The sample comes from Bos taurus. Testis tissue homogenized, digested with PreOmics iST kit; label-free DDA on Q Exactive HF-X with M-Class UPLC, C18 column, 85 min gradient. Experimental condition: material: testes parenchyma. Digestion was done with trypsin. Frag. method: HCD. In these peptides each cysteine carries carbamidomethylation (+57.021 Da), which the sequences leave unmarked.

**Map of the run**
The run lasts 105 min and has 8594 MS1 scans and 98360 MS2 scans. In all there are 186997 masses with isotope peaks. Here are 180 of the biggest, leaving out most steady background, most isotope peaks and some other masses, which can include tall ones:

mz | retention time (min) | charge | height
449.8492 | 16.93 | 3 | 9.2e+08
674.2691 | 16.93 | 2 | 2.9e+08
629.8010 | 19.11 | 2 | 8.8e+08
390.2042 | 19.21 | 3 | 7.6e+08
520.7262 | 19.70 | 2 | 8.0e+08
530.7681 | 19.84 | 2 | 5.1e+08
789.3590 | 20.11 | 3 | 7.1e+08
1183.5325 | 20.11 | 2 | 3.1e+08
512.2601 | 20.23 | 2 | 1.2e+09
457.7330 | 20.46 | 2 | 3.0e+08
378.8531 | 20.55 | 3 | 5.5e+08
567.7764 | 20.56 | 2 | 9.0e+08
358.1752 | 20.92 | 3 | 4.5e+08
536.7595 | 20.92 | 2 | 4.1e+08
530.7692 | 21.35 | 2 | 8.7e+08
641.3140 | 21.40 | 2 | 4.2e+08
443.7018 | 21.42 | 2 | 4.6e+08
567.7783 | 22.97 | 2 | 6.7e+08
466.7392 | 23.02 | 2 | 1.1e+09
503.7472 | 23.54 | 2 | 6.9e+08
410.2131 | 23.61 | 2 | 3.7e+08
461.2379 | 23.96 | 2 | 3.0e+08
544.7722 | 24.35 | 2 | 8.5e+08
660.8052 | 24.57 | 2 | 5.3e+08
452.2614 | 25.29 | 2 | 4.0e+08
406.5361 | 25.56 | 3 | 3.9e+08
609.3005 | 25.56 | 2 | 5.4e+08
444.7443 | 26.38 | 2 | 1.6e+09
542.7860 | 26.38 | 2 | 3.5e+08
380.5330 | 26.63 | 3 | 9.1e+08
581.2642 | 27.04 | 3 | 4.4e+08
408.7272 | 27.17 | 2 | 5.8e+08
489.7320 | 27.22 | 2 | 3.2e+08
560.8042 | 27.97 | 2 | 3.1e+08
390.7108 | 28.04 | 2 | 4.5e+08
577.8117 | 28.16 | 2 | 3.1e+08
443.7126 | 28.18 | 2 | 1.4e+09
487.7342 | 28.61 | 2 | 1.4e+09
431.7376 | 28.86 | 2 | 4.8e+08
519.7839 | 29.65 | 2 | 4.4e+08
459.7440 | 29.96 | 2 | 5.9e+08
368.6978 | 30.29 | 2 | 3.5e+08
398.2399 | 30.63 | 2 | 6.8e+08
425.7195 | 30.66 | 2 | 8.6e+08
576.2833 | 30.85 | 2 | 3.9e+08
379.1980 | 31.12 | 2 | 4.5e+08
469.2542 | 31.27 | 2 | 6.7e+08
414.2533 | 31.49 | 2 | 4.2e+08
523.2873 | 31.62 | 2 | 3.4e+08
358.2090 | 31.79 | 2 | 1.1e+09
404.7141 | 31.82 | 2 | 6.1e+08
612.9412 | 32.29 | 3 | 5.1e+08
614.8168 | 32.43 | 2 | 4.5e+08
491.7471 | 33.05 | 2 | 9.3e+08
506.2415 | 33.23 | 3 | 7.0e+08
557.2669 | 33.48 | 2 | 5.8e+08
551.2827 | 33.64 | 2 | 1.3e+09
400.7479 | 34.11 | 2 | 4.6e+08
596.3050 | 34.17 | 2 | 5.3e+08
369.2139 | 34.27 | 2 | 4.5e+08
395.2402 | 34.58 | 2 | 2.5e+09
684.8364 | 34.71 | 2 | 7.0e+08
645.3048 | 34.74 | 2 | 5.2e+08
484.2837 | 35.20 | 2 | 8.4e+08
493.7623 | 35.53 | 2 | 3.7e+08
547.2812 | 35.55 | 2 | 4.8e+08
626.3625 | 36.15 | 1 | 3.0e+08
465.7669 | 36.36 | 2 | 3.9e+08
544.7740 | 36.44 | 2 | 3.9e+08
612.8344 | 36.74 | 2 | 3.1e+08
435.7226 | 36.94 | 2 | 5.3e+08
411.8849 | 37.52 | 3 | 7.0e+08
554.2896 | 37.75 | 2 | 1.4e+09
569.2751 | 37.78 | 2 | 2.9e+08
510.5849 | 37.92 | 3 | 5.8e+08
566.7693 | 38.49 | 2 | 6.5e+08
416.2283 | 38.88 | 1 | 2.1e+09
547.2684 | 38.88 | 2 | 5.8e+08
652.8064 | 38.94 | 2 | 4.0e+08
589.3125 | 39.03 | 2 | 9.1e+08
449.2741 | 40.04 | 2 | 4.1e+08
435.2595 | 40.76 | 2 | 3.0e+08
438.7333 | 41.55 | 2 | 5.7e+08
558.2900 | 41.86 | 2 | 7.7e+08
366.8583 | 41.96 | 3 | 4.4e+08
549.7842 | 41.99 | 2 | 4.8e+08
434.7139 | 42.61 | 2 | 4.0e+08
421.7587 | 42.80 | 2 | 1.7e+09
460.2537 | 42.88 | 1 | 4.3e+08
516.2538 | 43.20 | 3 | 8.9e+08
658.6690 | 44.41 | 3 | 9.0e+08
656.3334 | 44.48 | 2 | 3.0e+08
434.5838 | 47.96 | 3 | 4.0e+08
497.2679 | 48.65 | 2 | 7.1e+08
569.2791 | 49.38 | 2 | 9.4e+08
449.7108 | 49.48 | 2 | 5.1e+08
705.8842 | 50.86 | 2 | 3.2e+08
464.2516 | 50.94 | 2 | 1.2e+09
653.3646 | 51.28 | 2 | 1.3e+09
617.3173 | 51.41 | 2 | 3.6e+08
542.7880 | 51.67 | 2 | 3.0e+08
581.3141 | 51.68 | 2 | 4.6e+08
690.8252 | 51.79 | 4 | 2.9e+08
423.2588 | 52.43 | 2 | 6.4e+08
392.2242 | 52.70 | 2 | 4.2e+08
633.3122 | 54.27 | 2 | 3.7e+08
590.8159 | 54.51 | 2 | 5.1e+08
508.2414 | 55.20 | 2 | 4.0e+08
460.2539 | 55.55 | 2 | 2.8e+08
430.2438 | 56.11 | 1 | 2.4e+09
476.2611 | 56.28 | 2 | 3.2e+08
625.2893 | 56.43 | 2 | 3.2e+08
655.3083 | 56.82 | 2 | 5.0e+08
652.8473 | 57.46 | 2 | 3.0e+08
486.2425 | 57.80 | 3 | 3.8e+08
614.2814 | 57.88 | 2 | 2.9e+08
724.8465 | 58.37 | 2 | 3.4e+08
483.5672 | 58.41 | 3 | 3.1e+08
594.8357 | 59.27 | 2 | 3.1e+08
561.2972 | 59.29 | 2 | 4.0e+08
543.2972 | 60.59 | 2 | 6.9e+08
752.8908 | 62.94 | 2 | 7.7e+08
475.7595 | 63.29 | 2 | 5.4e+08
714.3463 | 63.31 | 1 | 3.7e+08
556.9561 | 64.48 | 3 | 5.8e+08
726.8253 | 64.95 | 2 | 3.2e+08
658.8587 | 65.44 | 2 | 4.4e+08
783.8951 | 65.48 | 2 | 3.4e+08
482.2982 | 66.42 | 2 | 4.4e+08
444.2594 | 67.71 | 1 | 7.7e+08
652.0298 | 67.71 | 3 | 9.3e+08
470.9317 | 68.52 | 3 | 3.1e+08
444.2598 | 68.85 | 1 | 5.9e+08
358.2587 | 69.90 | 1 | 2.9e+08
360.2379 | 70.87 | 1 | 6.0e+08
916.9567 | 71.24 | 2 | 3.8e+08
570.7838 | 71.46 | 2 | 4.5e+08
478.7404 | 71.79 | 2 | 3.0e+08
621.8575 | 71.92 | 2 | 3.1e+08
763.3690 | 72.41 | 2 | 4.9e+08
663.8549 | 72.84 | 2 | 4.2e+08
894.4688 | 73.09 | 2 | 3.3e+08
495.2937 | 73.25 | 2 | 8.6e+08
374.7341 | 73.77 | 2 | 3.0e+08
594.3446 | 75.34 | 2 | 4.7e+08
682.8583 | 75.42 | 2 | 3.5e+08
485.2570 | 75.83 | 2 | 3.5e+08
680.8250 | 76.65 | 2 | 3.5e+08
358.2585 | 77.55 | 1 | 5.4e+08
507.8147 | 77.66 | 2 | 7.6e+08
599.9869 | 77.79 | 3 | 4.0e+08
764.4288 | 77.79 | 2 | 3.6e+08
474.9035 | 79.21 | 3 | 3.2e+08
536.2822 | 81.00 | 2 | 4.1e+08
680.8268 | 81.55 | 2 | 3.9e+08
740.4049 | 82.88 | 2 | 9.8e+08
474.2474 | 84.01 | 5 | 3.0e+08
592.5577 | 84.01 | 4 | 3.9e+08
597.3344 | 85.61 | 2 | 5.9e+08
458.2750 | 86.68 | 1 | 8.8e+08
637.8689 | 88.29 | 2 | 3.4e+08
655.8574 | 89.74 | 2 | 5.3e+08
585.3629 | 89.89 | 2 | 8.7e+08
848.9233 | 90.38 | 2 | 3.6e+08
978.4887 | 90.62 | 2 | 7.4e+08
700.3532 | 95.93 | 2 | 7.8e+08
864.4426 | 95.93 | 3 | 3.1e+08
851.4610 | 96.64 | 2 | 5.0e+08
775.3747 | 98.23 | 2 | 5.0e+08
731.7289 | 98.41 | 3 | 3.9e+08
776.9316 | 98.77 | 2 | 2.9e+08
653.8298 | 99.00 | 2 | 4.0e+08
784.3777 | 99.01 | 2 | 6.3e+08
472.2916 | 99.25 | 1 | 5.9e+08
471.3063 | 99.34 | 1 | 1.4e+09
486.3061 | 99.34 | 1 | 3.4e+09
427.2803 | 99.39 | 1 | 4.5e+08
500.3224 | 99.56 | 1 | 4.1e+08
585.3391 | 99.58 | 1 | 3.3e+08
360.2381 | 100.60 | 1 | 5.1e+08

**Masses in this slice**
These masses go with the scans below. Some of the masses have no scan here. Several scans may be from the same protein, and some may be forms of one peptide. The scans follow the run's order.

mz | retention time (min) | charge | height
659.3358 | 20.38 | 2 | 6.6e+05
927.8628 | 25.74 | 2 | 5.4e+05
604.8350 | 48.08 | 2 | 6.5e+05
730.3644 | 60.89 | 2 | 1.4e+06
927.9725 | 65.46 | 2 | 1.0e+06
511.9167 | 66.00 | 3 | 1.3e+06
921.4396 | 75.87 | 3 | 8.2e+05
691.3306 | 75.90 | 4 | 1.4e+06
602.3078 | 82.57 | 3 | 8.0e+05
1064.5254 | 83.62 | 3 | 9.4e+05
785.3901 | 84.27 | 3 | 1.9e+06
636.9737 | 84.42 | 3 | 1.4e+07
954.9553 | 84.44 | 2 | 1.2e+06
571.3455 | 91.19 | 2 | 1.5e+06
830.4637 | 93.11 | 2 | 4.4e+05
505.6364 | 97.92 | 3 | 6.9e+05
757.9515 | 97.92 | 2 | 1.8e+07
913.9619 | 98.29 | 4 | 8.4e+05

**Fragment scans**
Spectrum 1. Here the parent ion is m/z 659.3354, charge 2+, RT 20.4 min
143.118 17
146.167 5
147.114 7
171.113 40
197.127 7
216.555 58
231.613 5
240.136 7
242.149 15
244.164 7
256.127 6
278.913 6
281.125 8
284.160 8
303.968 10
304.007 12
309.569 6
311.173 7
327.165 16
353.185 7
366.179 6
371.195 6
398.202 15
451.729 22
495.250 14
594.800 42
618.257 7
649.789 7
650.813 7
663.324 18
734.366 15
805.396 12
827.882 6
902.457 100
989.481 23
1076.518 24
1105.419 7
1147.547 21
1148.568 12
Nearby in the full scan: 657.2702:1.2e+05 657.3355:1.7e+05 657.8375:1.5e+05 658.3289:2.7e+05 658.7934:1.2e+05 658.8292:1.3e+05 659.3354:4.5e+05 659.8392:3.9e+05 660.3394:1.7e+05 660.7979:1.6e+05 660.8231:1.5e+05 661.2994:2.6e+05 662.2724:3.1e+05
Peak identities: 147.114 = y1 +K; 663.324 = y6; 734.366 = y7 +A; 805.396 = y8 +A; 902.457 = y9 +P; 451.729 = y9^2; 989.481 = y10 +S; 495.250 = y10^2; 1076.518 = y11 +S; 1147.547 = y12 +A; 171.113 = b2 +VA; 242.149 = b3 +A; 311.173 = b4-18; 398.202 = b5-18; 143.118 = a2; 650.813 = precursor-17^2; 256.127 = internal-SPA; 327.165 = internal-SPAA
Ranked matches:
1. VAASSPAASNSEVK - 99%

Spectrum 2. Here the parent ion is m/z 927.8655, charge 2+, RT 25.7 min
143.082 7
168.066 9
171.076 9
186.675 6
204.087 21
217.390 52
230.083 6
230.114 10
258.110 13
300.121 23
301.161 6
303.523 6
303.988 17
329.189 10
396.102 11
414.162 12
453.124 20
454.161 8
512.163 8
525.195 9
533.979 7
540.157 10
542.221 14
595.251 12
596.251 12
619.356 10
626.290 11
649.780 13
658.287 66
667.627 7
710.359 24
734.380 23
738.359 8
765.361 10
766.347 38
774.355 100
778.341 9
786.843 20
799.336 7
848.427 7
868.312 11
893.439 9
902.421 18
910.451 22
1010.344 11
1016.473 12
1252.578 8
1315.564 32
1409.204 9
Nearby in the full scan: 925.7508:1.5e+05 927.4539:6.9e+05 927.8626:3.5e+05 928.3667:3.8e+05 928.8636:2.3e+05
Peak identities: no assignments
Ranked matches: no confident match

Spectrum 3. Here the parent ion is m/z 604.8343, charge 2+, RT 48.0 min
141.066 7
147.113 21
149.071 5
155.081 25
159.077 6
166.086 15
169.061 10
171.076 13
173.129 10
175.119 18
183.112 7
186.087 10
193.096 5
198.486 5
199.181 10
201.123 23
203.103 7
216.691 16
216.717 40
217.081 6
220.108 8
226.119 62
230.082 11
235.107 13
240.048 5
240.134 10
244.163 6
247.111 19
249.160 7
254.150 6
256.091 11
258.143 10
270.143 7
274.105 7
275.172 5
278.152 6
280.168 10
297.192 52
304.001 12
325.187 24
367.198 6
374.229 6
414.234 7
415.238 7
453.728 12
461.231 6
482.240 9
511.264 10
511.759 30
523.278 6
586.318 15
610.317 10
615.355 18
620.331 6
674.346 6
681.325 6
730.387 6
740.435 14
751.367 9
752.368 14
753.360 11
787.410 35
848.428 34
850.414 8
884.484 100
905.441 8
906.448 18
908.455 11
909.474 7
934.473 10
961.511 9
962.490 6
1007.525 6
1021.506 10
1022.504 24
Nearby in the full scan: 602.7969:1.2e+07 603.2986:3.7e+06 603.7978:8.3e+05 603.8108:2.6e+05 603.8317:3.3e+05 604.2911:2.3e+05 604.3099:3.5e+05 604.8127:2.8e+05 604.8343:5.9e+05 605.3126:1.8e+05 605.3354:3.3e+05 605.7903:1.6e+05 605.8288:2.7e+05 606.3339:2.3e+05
Peak identities: 147.113 = y1 +K; 275.172 = y2 +Q; 461.231 = y4 +AD; 674.346 = y6 +NV; 884.484 = y8 +PL; 155.081 = b2 +GP; 226.119 = b3 +A; 325.187 = b4 +V; 258.143 = y2-17; 297.192 = a4; 610.317 = internal-PLNVAD
Ranked matches:
1. GPAVPLNVADQK - 99%

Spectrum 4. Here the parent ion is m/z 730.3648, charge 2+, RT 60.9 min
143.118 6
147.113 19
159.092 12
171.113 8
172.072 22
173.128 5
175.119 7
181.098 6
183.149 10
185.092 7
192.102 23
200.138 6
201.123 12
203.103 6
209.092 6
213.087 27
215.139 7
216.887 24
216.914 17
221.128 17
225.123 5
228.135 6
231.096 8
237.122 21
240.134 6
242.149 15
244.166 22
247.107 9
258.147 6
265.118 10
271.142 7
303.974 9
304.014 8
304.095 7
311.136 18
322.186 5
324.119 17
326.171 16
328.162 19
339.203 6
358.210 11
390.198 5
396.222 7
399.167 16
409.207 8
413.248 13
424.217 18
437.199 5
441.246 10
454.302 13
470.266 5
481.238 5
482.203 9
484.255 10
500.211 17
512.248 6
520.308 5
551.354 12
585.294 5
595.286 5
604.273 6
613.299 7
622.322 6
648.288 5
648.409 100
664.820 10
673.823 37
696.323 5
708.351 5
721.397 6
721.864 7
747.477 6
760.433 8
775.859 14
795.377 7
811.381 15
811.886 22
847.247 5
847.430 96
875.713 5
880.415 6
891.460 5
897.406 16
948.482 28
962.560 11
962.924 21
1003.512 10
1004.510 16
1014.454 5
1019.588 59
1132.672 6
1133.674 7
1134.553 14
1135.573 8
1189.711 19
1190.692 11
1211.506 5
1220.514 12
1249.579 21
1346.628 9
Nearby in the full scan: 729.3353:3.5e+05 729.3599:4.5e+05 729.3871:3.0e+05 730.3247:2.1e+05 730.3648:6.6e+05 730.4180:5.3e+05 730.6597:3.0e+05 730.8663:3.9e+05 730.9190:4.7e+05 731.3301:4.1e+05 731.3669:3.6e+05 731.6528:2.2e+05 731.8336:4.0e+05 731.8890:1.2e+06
Peak identities: 147.113 = y1 +K; 244.166 = y2 +P; 358.210 = y3 +N; 622.322 = y5 +TY; 847.430 = y7 +PQ; 424.217 = y7^2; 948.482 = y8 +T; 1134.553 = y9 +W; 1249.579 = y10 +D; 1346.628 = y11 +P; 673.823 = y11^2; 326.171 = b3 +IPD; 512.248 = b4 +W; 613.299 = b5 +T; 664.820 = y11-18^2; 595.286 = b5-18; 183.149 = a2; 484.255 = a4; 721.864 = precursor-17^2; 399.167 = internal-PDW; 500.211 = internal-PDWT; 604.273 = internal-PQTYN; 159.092 = W immonium
Ranked matches:
1. IPDWTPQTYNPK - 99%
Another precursor seems to contribute: GNVGIGGSAVPPPPIK (2+, m/z 730.42): 172.072 = b2; 271.142 = b3; 328.162 = b4; 441.246 = b5; 454.302 = y4; 551.354 = y5; 648.409 = y6; 747.477 = y7; 962.560 = y10; 1019.588 = y11; 1132.672 = y12

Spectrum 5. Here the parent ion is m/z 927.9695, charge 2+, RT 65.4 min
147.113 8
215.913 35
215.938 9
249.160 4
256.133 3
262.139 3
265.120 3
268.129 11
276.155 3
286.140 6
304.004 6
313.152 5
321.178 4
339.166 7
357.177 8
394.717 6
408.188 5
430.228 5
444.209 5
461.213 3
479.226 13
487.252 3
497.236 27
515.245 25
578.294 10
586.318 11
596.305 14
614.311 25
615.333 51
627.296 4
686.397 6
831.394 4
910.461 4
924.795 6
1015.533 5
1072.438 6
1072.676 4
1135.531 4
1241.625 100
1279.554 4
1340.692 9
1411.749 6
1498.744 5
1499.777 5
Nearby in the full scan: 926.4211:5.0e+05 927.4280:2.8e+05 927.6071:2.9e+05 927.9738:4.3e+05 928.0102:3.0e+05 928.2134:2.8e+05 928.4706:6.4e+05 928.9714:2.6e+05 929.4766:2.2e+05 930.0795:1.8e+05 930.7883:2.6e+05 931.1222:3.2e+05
Peak identities: 147.113 = y1 +K; 276.155 = y2 +E; 615.333 = y5 +PEL; 1015.533 = y9; 1241.625 = y11 +PE; 1340.692 = y12 +V; 1411.749 = y13 +A; 286.140 = b3 +PST; 357.177 = b4 +A; 444.209 = b5 +S; 515.245 = b6 +A; 614.311 = b7 +V; 268.129 = b3-18; 339.166 = b4-18; 497.236 = b6-18; 596.305 = b7-18; 487.252 = a6; 586.318 = a7; 627.296 = internal-PELATD
Ranked matches:
1. PSTASAVPELATDPELEK - 99%

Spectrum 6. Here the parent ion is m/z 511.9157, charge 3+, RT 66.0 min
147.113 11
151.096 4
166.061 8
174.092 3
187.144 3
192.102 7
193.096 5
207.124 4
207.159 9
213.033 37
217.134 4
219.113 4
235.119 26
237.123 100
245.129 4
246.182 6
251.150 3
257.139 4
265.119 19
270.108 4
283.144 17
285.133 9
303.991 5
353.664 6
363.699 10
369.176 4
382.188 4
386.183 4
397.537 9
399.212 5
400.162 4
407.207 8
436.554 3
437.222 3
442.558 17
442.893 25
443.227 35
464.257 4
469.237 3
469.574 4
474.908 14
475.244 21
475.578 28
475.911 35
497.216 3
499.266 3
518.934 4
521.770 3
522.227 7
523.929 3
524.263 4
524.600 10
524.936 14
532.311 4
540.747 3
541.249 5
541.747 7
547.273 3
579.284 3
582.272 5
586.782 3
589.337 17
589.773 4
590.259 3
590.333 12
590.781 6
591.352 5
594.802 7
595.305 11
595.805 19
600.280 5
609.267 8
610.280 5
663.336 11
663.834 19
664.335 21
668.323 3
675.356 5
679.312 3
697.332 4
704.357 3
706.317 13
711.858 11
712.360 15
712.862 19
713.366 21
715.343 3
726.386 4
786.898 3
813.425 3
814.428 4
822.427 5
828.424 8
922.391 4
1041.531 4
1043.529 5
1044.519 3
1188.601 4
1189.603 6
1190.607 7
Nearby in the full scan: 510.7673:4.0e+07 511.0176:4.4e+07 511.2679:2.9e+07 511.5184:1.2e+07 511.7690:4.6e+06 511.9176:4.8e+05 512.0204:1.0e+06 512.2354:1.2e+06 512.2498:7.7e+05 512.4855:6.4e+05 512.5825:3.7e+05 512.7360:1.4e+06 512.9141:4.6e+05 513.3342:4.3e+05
Peak identities: 407.207 = y3 +MTR; 522.227 = y4 +D; 609.267 = y5 +S; 706.317 = y6 +P; 353.664 = y6^2; 922.391 = y8 +TD; 499.266 = b4; 828.424 = b7 +ITD; 187.144 = a2
Ranked matches:
1. ITFHITDPSDMTR - 90%

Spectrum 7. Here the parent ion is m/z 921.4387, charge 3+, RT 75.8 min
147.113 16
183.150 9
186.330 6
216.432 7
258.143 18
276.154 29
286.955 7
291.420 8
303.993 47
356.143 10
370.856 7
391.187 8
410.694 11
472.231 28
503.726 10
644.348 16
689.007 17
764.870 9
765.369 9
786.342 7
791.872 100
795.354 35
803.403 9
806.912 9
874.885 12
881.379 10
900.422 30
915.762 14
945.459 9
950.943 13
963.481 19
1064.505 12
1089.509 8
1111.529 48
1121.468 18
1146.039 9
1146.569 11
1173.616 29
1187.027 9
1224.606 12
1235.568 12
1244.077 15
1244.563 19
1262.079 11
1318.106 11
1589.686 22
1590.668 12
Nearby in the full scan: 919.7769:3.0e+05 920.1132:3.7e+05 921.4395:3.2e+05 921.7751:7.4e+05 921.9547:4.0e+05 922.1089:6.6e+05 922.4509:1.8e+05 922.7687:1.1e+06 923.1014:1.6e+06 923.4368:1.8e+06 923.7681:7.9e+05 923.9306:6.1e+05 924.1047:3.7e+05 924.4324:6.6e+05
Peak identities: 147.113 = y1 +K; 276.154 = y2 +E; 391.187 = y3 +D; 410.694 = y7^2; 503.726 = y9^2 +AD; 1121.468 = y10 +D; 1589.686 = y14; 795.354 = y14^2; 900.422 = y16^2 +PL; 950.943 = y17^2 +T; 1064.505 = y19^2 +LN; 1146.039 = y20^2 +Y; 472.231 = b4; 963.481 = b8; 1173.616 = b10 +PL; 764.870 = b13^2 +PEE; 1244.077 = b22^2; 258.143 = y2-18; 786.342 = y14-18^2; 945.459 = b8-18; 1235.568 = b22-17^2; 915.762 = precursor-17^3; 356.143 = internal-PEE; 765.369 = b13^2 M+1
Ranked matches:
1. KLDDYLNTPLPEEIDADTRGDDEK - 99%

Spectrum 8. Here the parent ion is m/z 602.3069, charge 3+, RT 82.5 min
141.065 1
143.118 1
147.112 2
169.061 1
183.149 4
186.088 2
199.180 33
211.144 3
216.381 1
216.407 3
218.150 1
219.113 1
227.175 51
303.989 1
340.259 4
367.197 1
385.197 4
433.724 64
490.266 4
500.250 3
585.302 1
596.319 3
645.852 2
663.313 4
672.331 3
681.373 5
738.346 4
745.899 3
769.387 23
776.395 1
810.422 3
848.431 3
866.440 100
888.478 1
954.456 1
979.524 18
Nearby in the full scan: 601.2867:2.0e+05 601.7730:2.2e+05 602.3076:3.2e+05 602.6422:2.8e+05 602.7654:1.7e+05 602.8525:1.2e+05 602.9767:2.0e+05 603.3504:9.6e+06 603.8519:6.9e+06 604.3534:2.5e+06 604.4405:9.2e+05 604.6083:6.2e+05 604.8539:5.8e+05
Peak identities: 147.112 = y1 +K; 218.150 = y2 +A; 596.319 = y10^2; 645.852 = y11^2 +V; 681.373 = y12^2 +A; 745.899 = y13^2 +E; 810.422 = y14^2 +E; 186.088 = b2 +AN; 169.061 = b2-17
Ranked matches:
1. ANEEAVAERIDEFIAK - 90%

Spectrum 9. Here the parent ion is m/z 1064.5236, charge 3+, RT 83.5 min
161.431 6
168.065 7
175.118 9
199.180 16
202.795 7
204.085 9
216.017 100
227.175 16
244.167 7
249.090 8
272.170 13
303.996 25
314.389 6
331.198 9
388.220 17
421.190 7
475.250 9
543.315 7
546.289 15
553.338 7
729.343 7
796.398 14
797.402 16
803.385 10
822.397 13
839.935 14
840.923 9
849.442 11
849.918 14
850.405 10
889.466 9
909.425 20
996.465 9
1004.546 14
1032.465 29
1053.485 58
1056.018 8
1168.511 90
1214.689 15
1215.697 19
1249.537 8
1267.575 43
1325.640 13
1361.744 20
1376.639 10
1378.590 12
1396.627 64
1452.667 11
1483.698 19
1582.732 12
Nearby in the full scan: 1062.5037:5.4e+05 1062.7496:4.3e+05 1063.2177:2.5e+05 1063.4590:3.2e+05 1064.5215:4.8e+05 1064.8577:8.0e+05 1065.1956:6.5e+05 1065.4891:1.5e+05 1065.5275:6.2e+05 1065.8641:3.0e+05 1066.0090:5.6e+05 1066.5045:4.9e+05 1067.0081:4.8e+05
Peak identities: 331.198 = y3 +PSK; 388.220 = y4 +G; 475.250 = y5 +S; 546.289 = y6 +A; 822.397 = y8 +FE; 909.425 = y9 +S; 996.465 = y10 +S; 1053.485 = y11 +G; 1168.511 = y12 +D; 1267.575 = y13 +V; 1396.627 = y14 +E; 1582.732 = y16 +SV; 227.175 = b2 +LI; 543.315 = b5 +SQT; 1004.546 = b10; 1214.689 = b12 +PI; 1361.744 = b13 +F; 839.935 = b16-18^2; 889.466 = b17-18^2; 199.180 = a2; 249.090 = internal-TM(+15.99); 1215.697 = b12 M+1
Ranked matches:
1. LISQTGPVHAPIFTM(+15.99)SVEVDGSSFEASGPSK - 99%

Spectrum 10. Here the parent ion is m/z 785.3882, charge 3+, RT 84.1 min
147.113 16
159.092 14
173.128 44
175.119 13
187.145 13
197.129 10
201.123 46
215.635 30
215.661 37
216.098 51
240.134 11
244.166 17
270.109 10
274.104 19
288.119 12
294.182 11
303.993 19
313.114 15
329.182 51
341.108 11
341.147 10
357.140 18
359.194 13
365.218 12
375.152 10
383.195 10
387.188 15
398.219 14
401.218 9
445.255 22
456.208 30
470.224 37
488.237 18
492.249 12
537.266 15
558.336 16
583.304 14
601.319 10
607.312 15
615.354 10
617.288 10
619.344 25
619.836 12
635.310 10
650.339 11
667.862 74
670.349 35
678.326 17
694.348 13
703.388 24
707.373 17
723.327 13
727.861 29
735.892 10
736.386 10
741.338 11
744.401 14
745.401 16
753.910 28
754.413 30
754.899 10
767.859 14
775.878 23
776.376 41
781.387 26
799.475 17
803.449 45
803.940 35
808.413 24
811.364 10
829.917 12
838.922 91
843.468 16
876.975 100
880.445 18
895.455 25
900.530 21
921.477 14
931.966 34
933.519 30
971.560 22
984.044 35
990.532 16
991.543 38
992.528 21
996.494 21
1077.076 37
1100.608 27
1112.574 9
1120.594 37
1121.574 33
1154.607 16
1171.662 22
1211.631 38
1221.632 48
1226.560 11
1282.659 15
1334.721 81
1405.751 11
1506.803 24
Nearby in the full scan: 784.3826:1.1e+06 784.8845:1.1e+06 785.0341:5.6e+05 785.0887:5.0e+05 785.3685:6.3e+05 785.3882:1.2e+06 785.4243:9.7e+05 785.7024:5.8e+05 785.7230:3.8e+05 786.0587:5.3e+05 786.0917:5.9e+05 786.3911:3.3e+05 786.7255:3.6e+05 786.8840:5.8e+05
Peak identities: 147.113 = y1 +K; 244.166 = y2 +P; 694.348 = y6; 781.387 = y7 +S; 880.445 = y8 +V; 1221.632 = y11 +PML; 838.922 = y16^2; 931.966 = y17^2 +W; 216.098 = b2 +TN; 329.182 = b3 +L; 492.249 = b4 +Y; 678.326 = b5 +W; 829.917 = y16-18^2; 159.092 = W immonium
Ranked matches:
1. TNLYWPGTAEPMLVSSPEHPK - 99%
Another precursor seems to contribute: ISGETIFVTAPHEATAGIIGVNR (3+, m/z 785.09): 175.119 = y1; 201.123 = b2; 387.188 = b4; 445.255 = y4; 488.237 = b5; 558.336 = y5; 601.319 = b6; 799.475 = y8; 900.530 = y9; 971.560 = y10; 1100.608 = y11; 1334.721 = y13; 1405.751 = y14; 1506.803 = y15

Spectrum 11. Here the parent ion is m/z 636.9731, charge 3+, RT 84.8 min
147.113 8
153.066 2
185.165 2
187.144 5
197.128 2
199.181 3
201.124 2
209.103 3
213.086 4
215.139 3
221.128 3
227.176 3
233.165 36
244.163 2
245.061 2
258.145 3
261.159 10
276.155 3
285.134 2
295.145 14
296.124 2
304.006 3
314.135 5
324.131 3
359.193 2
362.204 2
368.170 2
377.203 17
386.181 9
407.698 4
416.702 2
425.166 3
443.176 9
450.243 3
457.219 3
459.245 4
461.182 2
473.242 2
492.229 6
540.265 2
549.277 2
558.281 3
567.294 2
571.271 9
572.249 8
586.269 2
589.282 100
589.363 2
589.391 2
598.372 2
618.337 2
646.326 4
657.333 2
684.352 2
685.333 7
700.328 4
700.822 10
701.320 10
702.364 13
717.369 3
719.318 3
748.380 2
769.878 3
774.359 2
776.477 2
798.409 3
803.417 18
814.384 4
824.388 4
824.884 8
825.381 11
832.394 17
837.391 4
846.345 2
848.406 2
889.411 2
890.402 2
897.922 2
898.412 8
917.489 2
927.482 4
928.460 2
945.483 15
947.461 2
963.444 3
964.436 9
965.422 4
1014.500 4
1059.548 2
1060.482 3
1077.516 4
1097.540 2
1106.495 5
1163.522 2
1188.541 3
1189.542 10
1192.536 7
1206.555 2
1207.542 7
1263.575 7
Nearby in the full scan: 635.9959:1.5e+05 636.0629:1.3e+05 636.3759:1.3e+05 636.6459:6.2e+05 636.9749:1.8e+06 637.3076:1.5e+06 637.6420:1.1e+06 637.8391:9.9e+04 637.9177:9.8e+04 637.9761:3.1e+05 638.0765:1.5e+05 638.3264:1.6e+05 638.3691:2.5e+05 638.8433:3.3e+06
Peak identities: 492.229 = y4; 964.436 = y8; 1077.516 = y9 +L; 1192.536 = y10 +D; 898.412 = y15^2; 717.369 = b6; 832.394 = b7 +D; 416.702 = b7^2; 945.483 = b8 +L; 473.242 = b8^2; 209.103 = y3-18^2; 1060.482 = y9-17; 889.411 = y15-18^2; 700.328 = b6-17; 814.384 = b7-18; 407.698 = b7-18^2; 927.482 = b8-18; 928.460 = b8-17; 700.822 = b12-17^2; 917.489 = a8; 701.320 = b12-17^2 M+1
Ranked matches:
1. LCVEKSDLETELGEMR - 90%

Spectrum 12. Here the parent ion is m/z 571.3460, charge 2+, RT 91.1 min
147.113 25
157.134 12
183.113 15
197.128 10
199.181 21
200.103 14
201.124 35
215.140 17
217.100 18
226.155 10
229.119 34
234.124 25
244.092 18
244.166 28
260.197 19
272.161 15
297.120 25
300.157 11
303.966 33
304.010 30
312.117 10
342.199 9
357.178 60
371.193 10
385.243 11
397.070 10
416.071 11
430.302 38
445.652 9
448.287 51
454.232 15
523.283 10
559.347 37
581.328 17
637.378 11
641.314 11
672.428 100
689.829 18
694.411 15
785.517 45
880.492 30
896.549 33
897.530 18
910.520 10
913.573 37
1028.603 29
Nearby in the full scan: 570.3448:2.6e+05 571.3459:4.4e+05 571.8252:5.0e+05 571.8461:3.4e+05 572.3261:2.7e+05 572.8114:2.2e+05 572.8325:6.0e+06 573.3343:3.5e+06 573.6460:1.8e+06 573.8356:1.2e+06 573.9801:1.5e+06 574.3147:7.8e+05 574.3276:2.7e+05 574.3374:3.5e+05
Peak identities: 147.113 = y1 +K; 260.197 = y2 +L; 430.302 = y4 +GI; 559.347 = y5 +E; 672.428 = y6 +L; 785.517 = y7 +I; 913.573 = y8 +Q; 1028.603 = y9 +D; 229.119 = b2 +LD; 357.178 = b3 +Q; 896.549 = y8-17; 448.287 = y8-18^2; 201.124 = a2; 244.092 = internal-DQ; 300.157 = internal-LEG
Ranked matches:
1. LDQILEGILK - 99%

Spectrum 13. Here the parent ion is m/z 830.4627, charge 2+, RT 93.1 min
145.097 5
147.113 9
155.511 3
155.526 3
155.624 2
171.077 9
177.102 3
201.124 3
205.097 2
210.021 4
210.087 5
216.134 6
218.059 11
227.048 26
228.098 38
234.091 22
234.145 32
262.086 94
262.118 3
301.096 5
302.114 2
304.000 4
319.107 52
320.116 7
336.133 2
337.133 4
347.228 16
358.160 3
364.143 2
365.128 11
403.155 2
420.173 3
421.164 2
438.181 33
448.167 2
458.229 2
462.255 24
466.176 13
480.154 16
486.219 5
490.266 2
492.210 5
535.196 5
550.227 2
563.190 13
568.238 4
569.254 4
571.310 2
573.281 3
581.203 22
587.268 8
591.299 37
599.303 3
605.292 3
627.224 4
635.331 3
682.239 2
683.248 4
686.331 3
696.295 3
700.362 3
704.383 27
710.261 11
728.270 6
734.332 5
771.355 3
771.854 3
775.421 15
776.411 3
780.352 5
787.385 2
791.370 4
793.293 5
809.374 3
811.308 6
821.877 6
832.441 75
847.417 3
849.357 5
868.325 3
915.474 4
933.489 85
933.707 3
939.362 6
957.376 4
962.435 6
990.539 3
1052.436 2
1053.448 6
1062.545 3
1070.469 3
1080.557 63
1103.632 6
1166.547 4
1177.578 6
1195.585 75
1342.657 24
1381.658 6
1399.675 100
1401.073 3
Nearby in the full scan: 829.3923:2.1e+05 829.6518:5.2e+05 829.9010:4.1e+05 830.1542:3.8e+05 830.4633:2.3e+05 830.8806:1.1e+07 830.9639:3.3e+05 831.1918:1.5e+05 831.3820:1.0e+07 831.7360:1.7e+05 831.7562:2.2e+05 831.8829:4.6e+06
Peak identities: no assignments
Ranked matches: no reliable match
Several fragments fit a peptide of similar m/z: TCGFDFTGAIEDISK (2+, m/z 830.88): 147.113 = y1; 234.145 = y2; 262.086 = b2; 319.107 = b3; 347.228 = y3; 462.255 = y4; 466.176 = b4; 581.203 = b5; 591.299 = y5; 704.383 = y6; 728.270 = b6; 775.421 = y7; 832.441 = y8; 933.489 = y9; 957.376 = b9; 1080.557 = y10; 1195.585 = y11; 1342.657 = y12; 1399.675 = y13

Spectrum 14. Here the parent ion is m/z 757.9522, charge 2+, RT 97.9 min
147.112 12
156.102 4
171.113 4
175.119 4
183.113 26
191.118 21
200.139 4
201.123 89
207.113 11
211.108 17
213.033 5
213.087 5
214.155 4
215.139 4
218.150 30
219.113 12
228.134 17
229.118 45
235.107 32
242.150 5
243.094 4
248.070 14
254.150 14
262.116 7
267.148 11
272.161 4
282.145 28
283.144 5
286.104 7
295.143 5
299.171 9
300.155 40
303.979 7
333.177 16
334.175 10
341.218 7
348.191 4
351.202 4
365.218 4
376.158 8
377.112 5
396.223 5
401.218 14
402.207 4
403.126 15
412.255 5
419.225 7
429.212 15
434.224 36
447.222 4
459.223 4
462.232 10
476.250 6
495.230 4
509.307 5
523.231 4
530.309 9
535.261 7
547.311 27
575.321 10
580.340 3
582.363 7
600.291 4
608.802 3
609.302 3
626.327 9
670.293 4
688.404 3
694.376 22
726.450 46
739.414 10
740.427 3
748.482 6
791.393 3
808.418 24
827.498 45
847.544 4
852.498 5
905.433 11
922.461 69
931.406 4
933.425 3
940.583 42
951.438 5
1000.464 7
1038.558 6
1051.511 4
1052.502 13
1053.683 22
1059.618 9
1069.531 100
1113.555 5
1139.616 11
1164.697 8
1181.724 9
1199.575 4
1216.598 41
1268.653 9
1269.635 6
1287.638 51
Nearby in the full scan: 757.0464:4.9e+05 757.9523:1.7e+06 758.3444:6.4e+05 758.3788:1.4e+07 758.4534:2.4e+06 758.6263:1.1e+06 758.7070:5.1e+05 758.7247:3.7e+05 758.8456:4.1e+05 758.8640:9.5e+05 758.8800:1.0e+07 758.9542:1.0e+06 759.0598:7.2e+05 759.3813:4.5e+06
Peak identities: 147.112 = y1 +K; 218.150 = y2 +A; 726.450 = y7; 827.498 = y8 +T; 940.583 = y9 +L; 1181.724 = y11 +QL; 235.107 = b2 +YA; 334.175 = b3 +V; 462.232 = b4 +Q; 575.321 = b5 +L; 688.404 = b6 +L; 200.139 = y2-18; 201.123 = y2-17; 1164.697 = y11-17; 582.363 = y11-18^2; 207.113 = a2; 299.171 = internal-AVQ; 341.218 = internal-VQL; 396.223 = internal-PANL; 412.255 = internal-AVQL; 509.307 = internal-PANLL
Ranked matches:
1. YAVQLLTPANLLAK - 99%
Another precursor seems to contribute: EVAFFNNFLTDAK (2+, m/z 758.38): 229.118 = b2; 300.155 = b3; 333.177 = y3; 434.224 = y4; 447.222 = b4; 547.311 = y5; 694.376 = y6; 808.418 = y7; 922.461 = y8; 1069.531 = y9; 1216.598 = y10; 1287.638 = y11

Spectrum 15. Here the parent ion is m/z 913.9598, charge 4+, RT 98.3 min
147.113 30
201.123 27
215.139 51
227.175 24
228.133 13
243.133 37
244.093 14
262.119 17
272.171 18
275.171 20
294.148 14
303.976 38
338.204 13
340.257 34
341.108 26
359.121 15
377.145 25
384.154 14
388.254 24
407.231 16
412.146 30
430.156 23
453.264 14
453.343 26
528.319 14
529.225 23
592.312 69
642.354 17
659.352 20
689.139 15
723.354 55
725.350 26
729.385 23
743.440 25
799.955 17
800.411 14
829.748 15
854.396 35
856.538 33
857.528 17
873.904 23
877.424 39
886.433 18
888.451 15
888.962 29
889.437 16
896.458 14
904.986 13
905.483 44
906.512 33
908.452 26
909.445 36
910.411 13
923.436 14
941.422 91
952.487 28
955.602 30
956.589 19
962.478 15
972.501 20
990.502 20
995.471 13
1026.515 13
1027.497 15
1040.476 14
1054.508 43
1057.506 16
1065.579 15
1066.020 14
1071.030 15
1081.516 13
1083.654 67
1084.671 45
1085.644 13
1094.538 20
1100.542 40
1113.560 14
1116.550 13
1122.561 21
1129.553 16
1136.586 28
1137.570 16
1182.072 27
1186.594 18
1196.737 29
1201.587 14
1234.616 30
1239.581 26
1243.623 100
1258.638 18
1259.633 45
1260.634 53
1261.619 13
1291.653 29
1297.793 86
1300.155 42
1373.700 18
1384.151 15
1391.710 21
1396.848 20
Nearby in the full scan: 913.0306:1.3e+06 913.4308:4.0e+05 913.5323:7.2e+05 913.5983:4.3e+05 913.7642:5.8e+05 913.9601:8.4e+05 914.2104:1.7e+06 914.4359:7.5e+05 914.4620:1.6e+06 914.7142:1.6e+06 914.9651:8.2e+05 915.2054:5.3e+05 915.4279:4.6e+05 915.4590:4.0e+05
Peak identities: 147.113 = y1 +K; 294.148 = y2 +M(+15.99); 407.231 = y3 +L; 592.312 = y5 +GQ; 723.354 = y6 +M; 854.396 = y7 +M; 941.422 = y8 +S; 1054.508 = y9 +L; 1081.516 = y20^2; 1137.570 = y31^3; 243.133 = b2 +EI; 952.487 = b17^2; 729.385 = b20^3 +PQG; 1243.623 = b23^2 +GQD; 1300.155 = b24^2 +I; 659.352 = y6-64; 877.424 = y8-64; 725.350 = y13-18^2; 1122.561 = y21-17^2; 338.204 = b3-18; 1260.634 = b11-17; 1113.560 = b21-17^2; 1234.616 = b23-18^2; 1291.653 = b24-17^2; 1391.710 = b26-17^2; 215.139 = a2; 909.445 = precursor-18^4
Ranked matches:
1. EIIQDVTLHDLDVANARPQGGQDILSMMGQLM(+15.99)K - 90%

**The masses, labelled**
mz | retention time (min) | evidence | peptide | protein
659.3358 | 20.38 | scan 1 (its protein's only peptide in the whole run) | VAASSPAASNSEVK | CAMSAP3 (rests on one peptide)
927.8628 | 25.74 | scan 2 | unlabelled | -
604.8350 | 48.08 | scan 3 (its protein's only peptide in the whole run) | GPAVPLNVADQK | SLC12A2 (rests on one peptide)
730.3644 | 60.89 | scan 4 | IPDWTPQTYNPK | SGSH
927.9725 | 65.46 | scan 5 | PSTASAVPELATDPELEK | METTL3
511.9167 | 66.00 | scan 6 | ITFHITDPSDMTR | ZNF259
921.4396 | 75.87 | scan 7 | KLDDYLNTPLPEEIDADTRGDDEK | CLIC5
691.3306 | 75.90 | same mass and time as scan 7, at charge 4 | KLDDYLNTPLPEEIDADTRGDDEK | CLIC5
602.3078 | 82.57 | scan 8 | ANEEAVAERIDEFIAK | ZNF259
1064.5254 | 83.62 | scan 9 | LISQTGPVHAPIFTM(+15.99)SVEVDGSSFEASGPSK | ILF3
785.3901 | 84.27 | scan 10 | TNLYWPGTAEPMLVSSPEHPK | SGSH
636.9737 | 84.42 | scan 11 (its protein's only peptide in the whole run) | LCVEKSDLETELGEMR | TBKBP1 (rests on one peptide)
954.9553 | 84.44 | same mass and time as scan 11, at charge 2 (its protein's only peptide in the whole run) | LCVEKSDLETELGEMR | TBKBP1 (rests on one peptide)
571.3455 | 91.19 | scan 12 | LDQILEGILK | ZNF259
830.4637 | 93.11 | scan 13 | unlabelled | -
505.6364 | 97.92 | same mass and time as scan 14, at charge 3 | YAVQLLTPANLLAK | RUVBL1
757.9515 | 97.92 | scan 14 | YAVQLLTPANLLAK | RUVBL1
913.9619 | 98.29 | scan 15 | EIIQDVTLHDLDVANARPQGGQDILSMMGQLM(+15.99)K | RUVBL1

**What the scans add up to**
- Scans 4 and 10: 2 peptides of N-sulfoglucosamine sulfohydrolase (SGSH, E1BFX4). These scans cover residues 215-226 and 291-311 of its 510 residues.
- Scans 6, 8 and 12: 3 peptides of Zinc finger protein ZPR1 (ZNF259, Q2TBX0). These scans cover residues 166-181, 311-323 and 391-400 of its 459 residues.
- Scans 14 and 15: 2 peptides of RuvB-like helicase (RUVBL1, A0AAA9S0V6). These scans cover residues 255-287 and 427-440 of its 478 residues.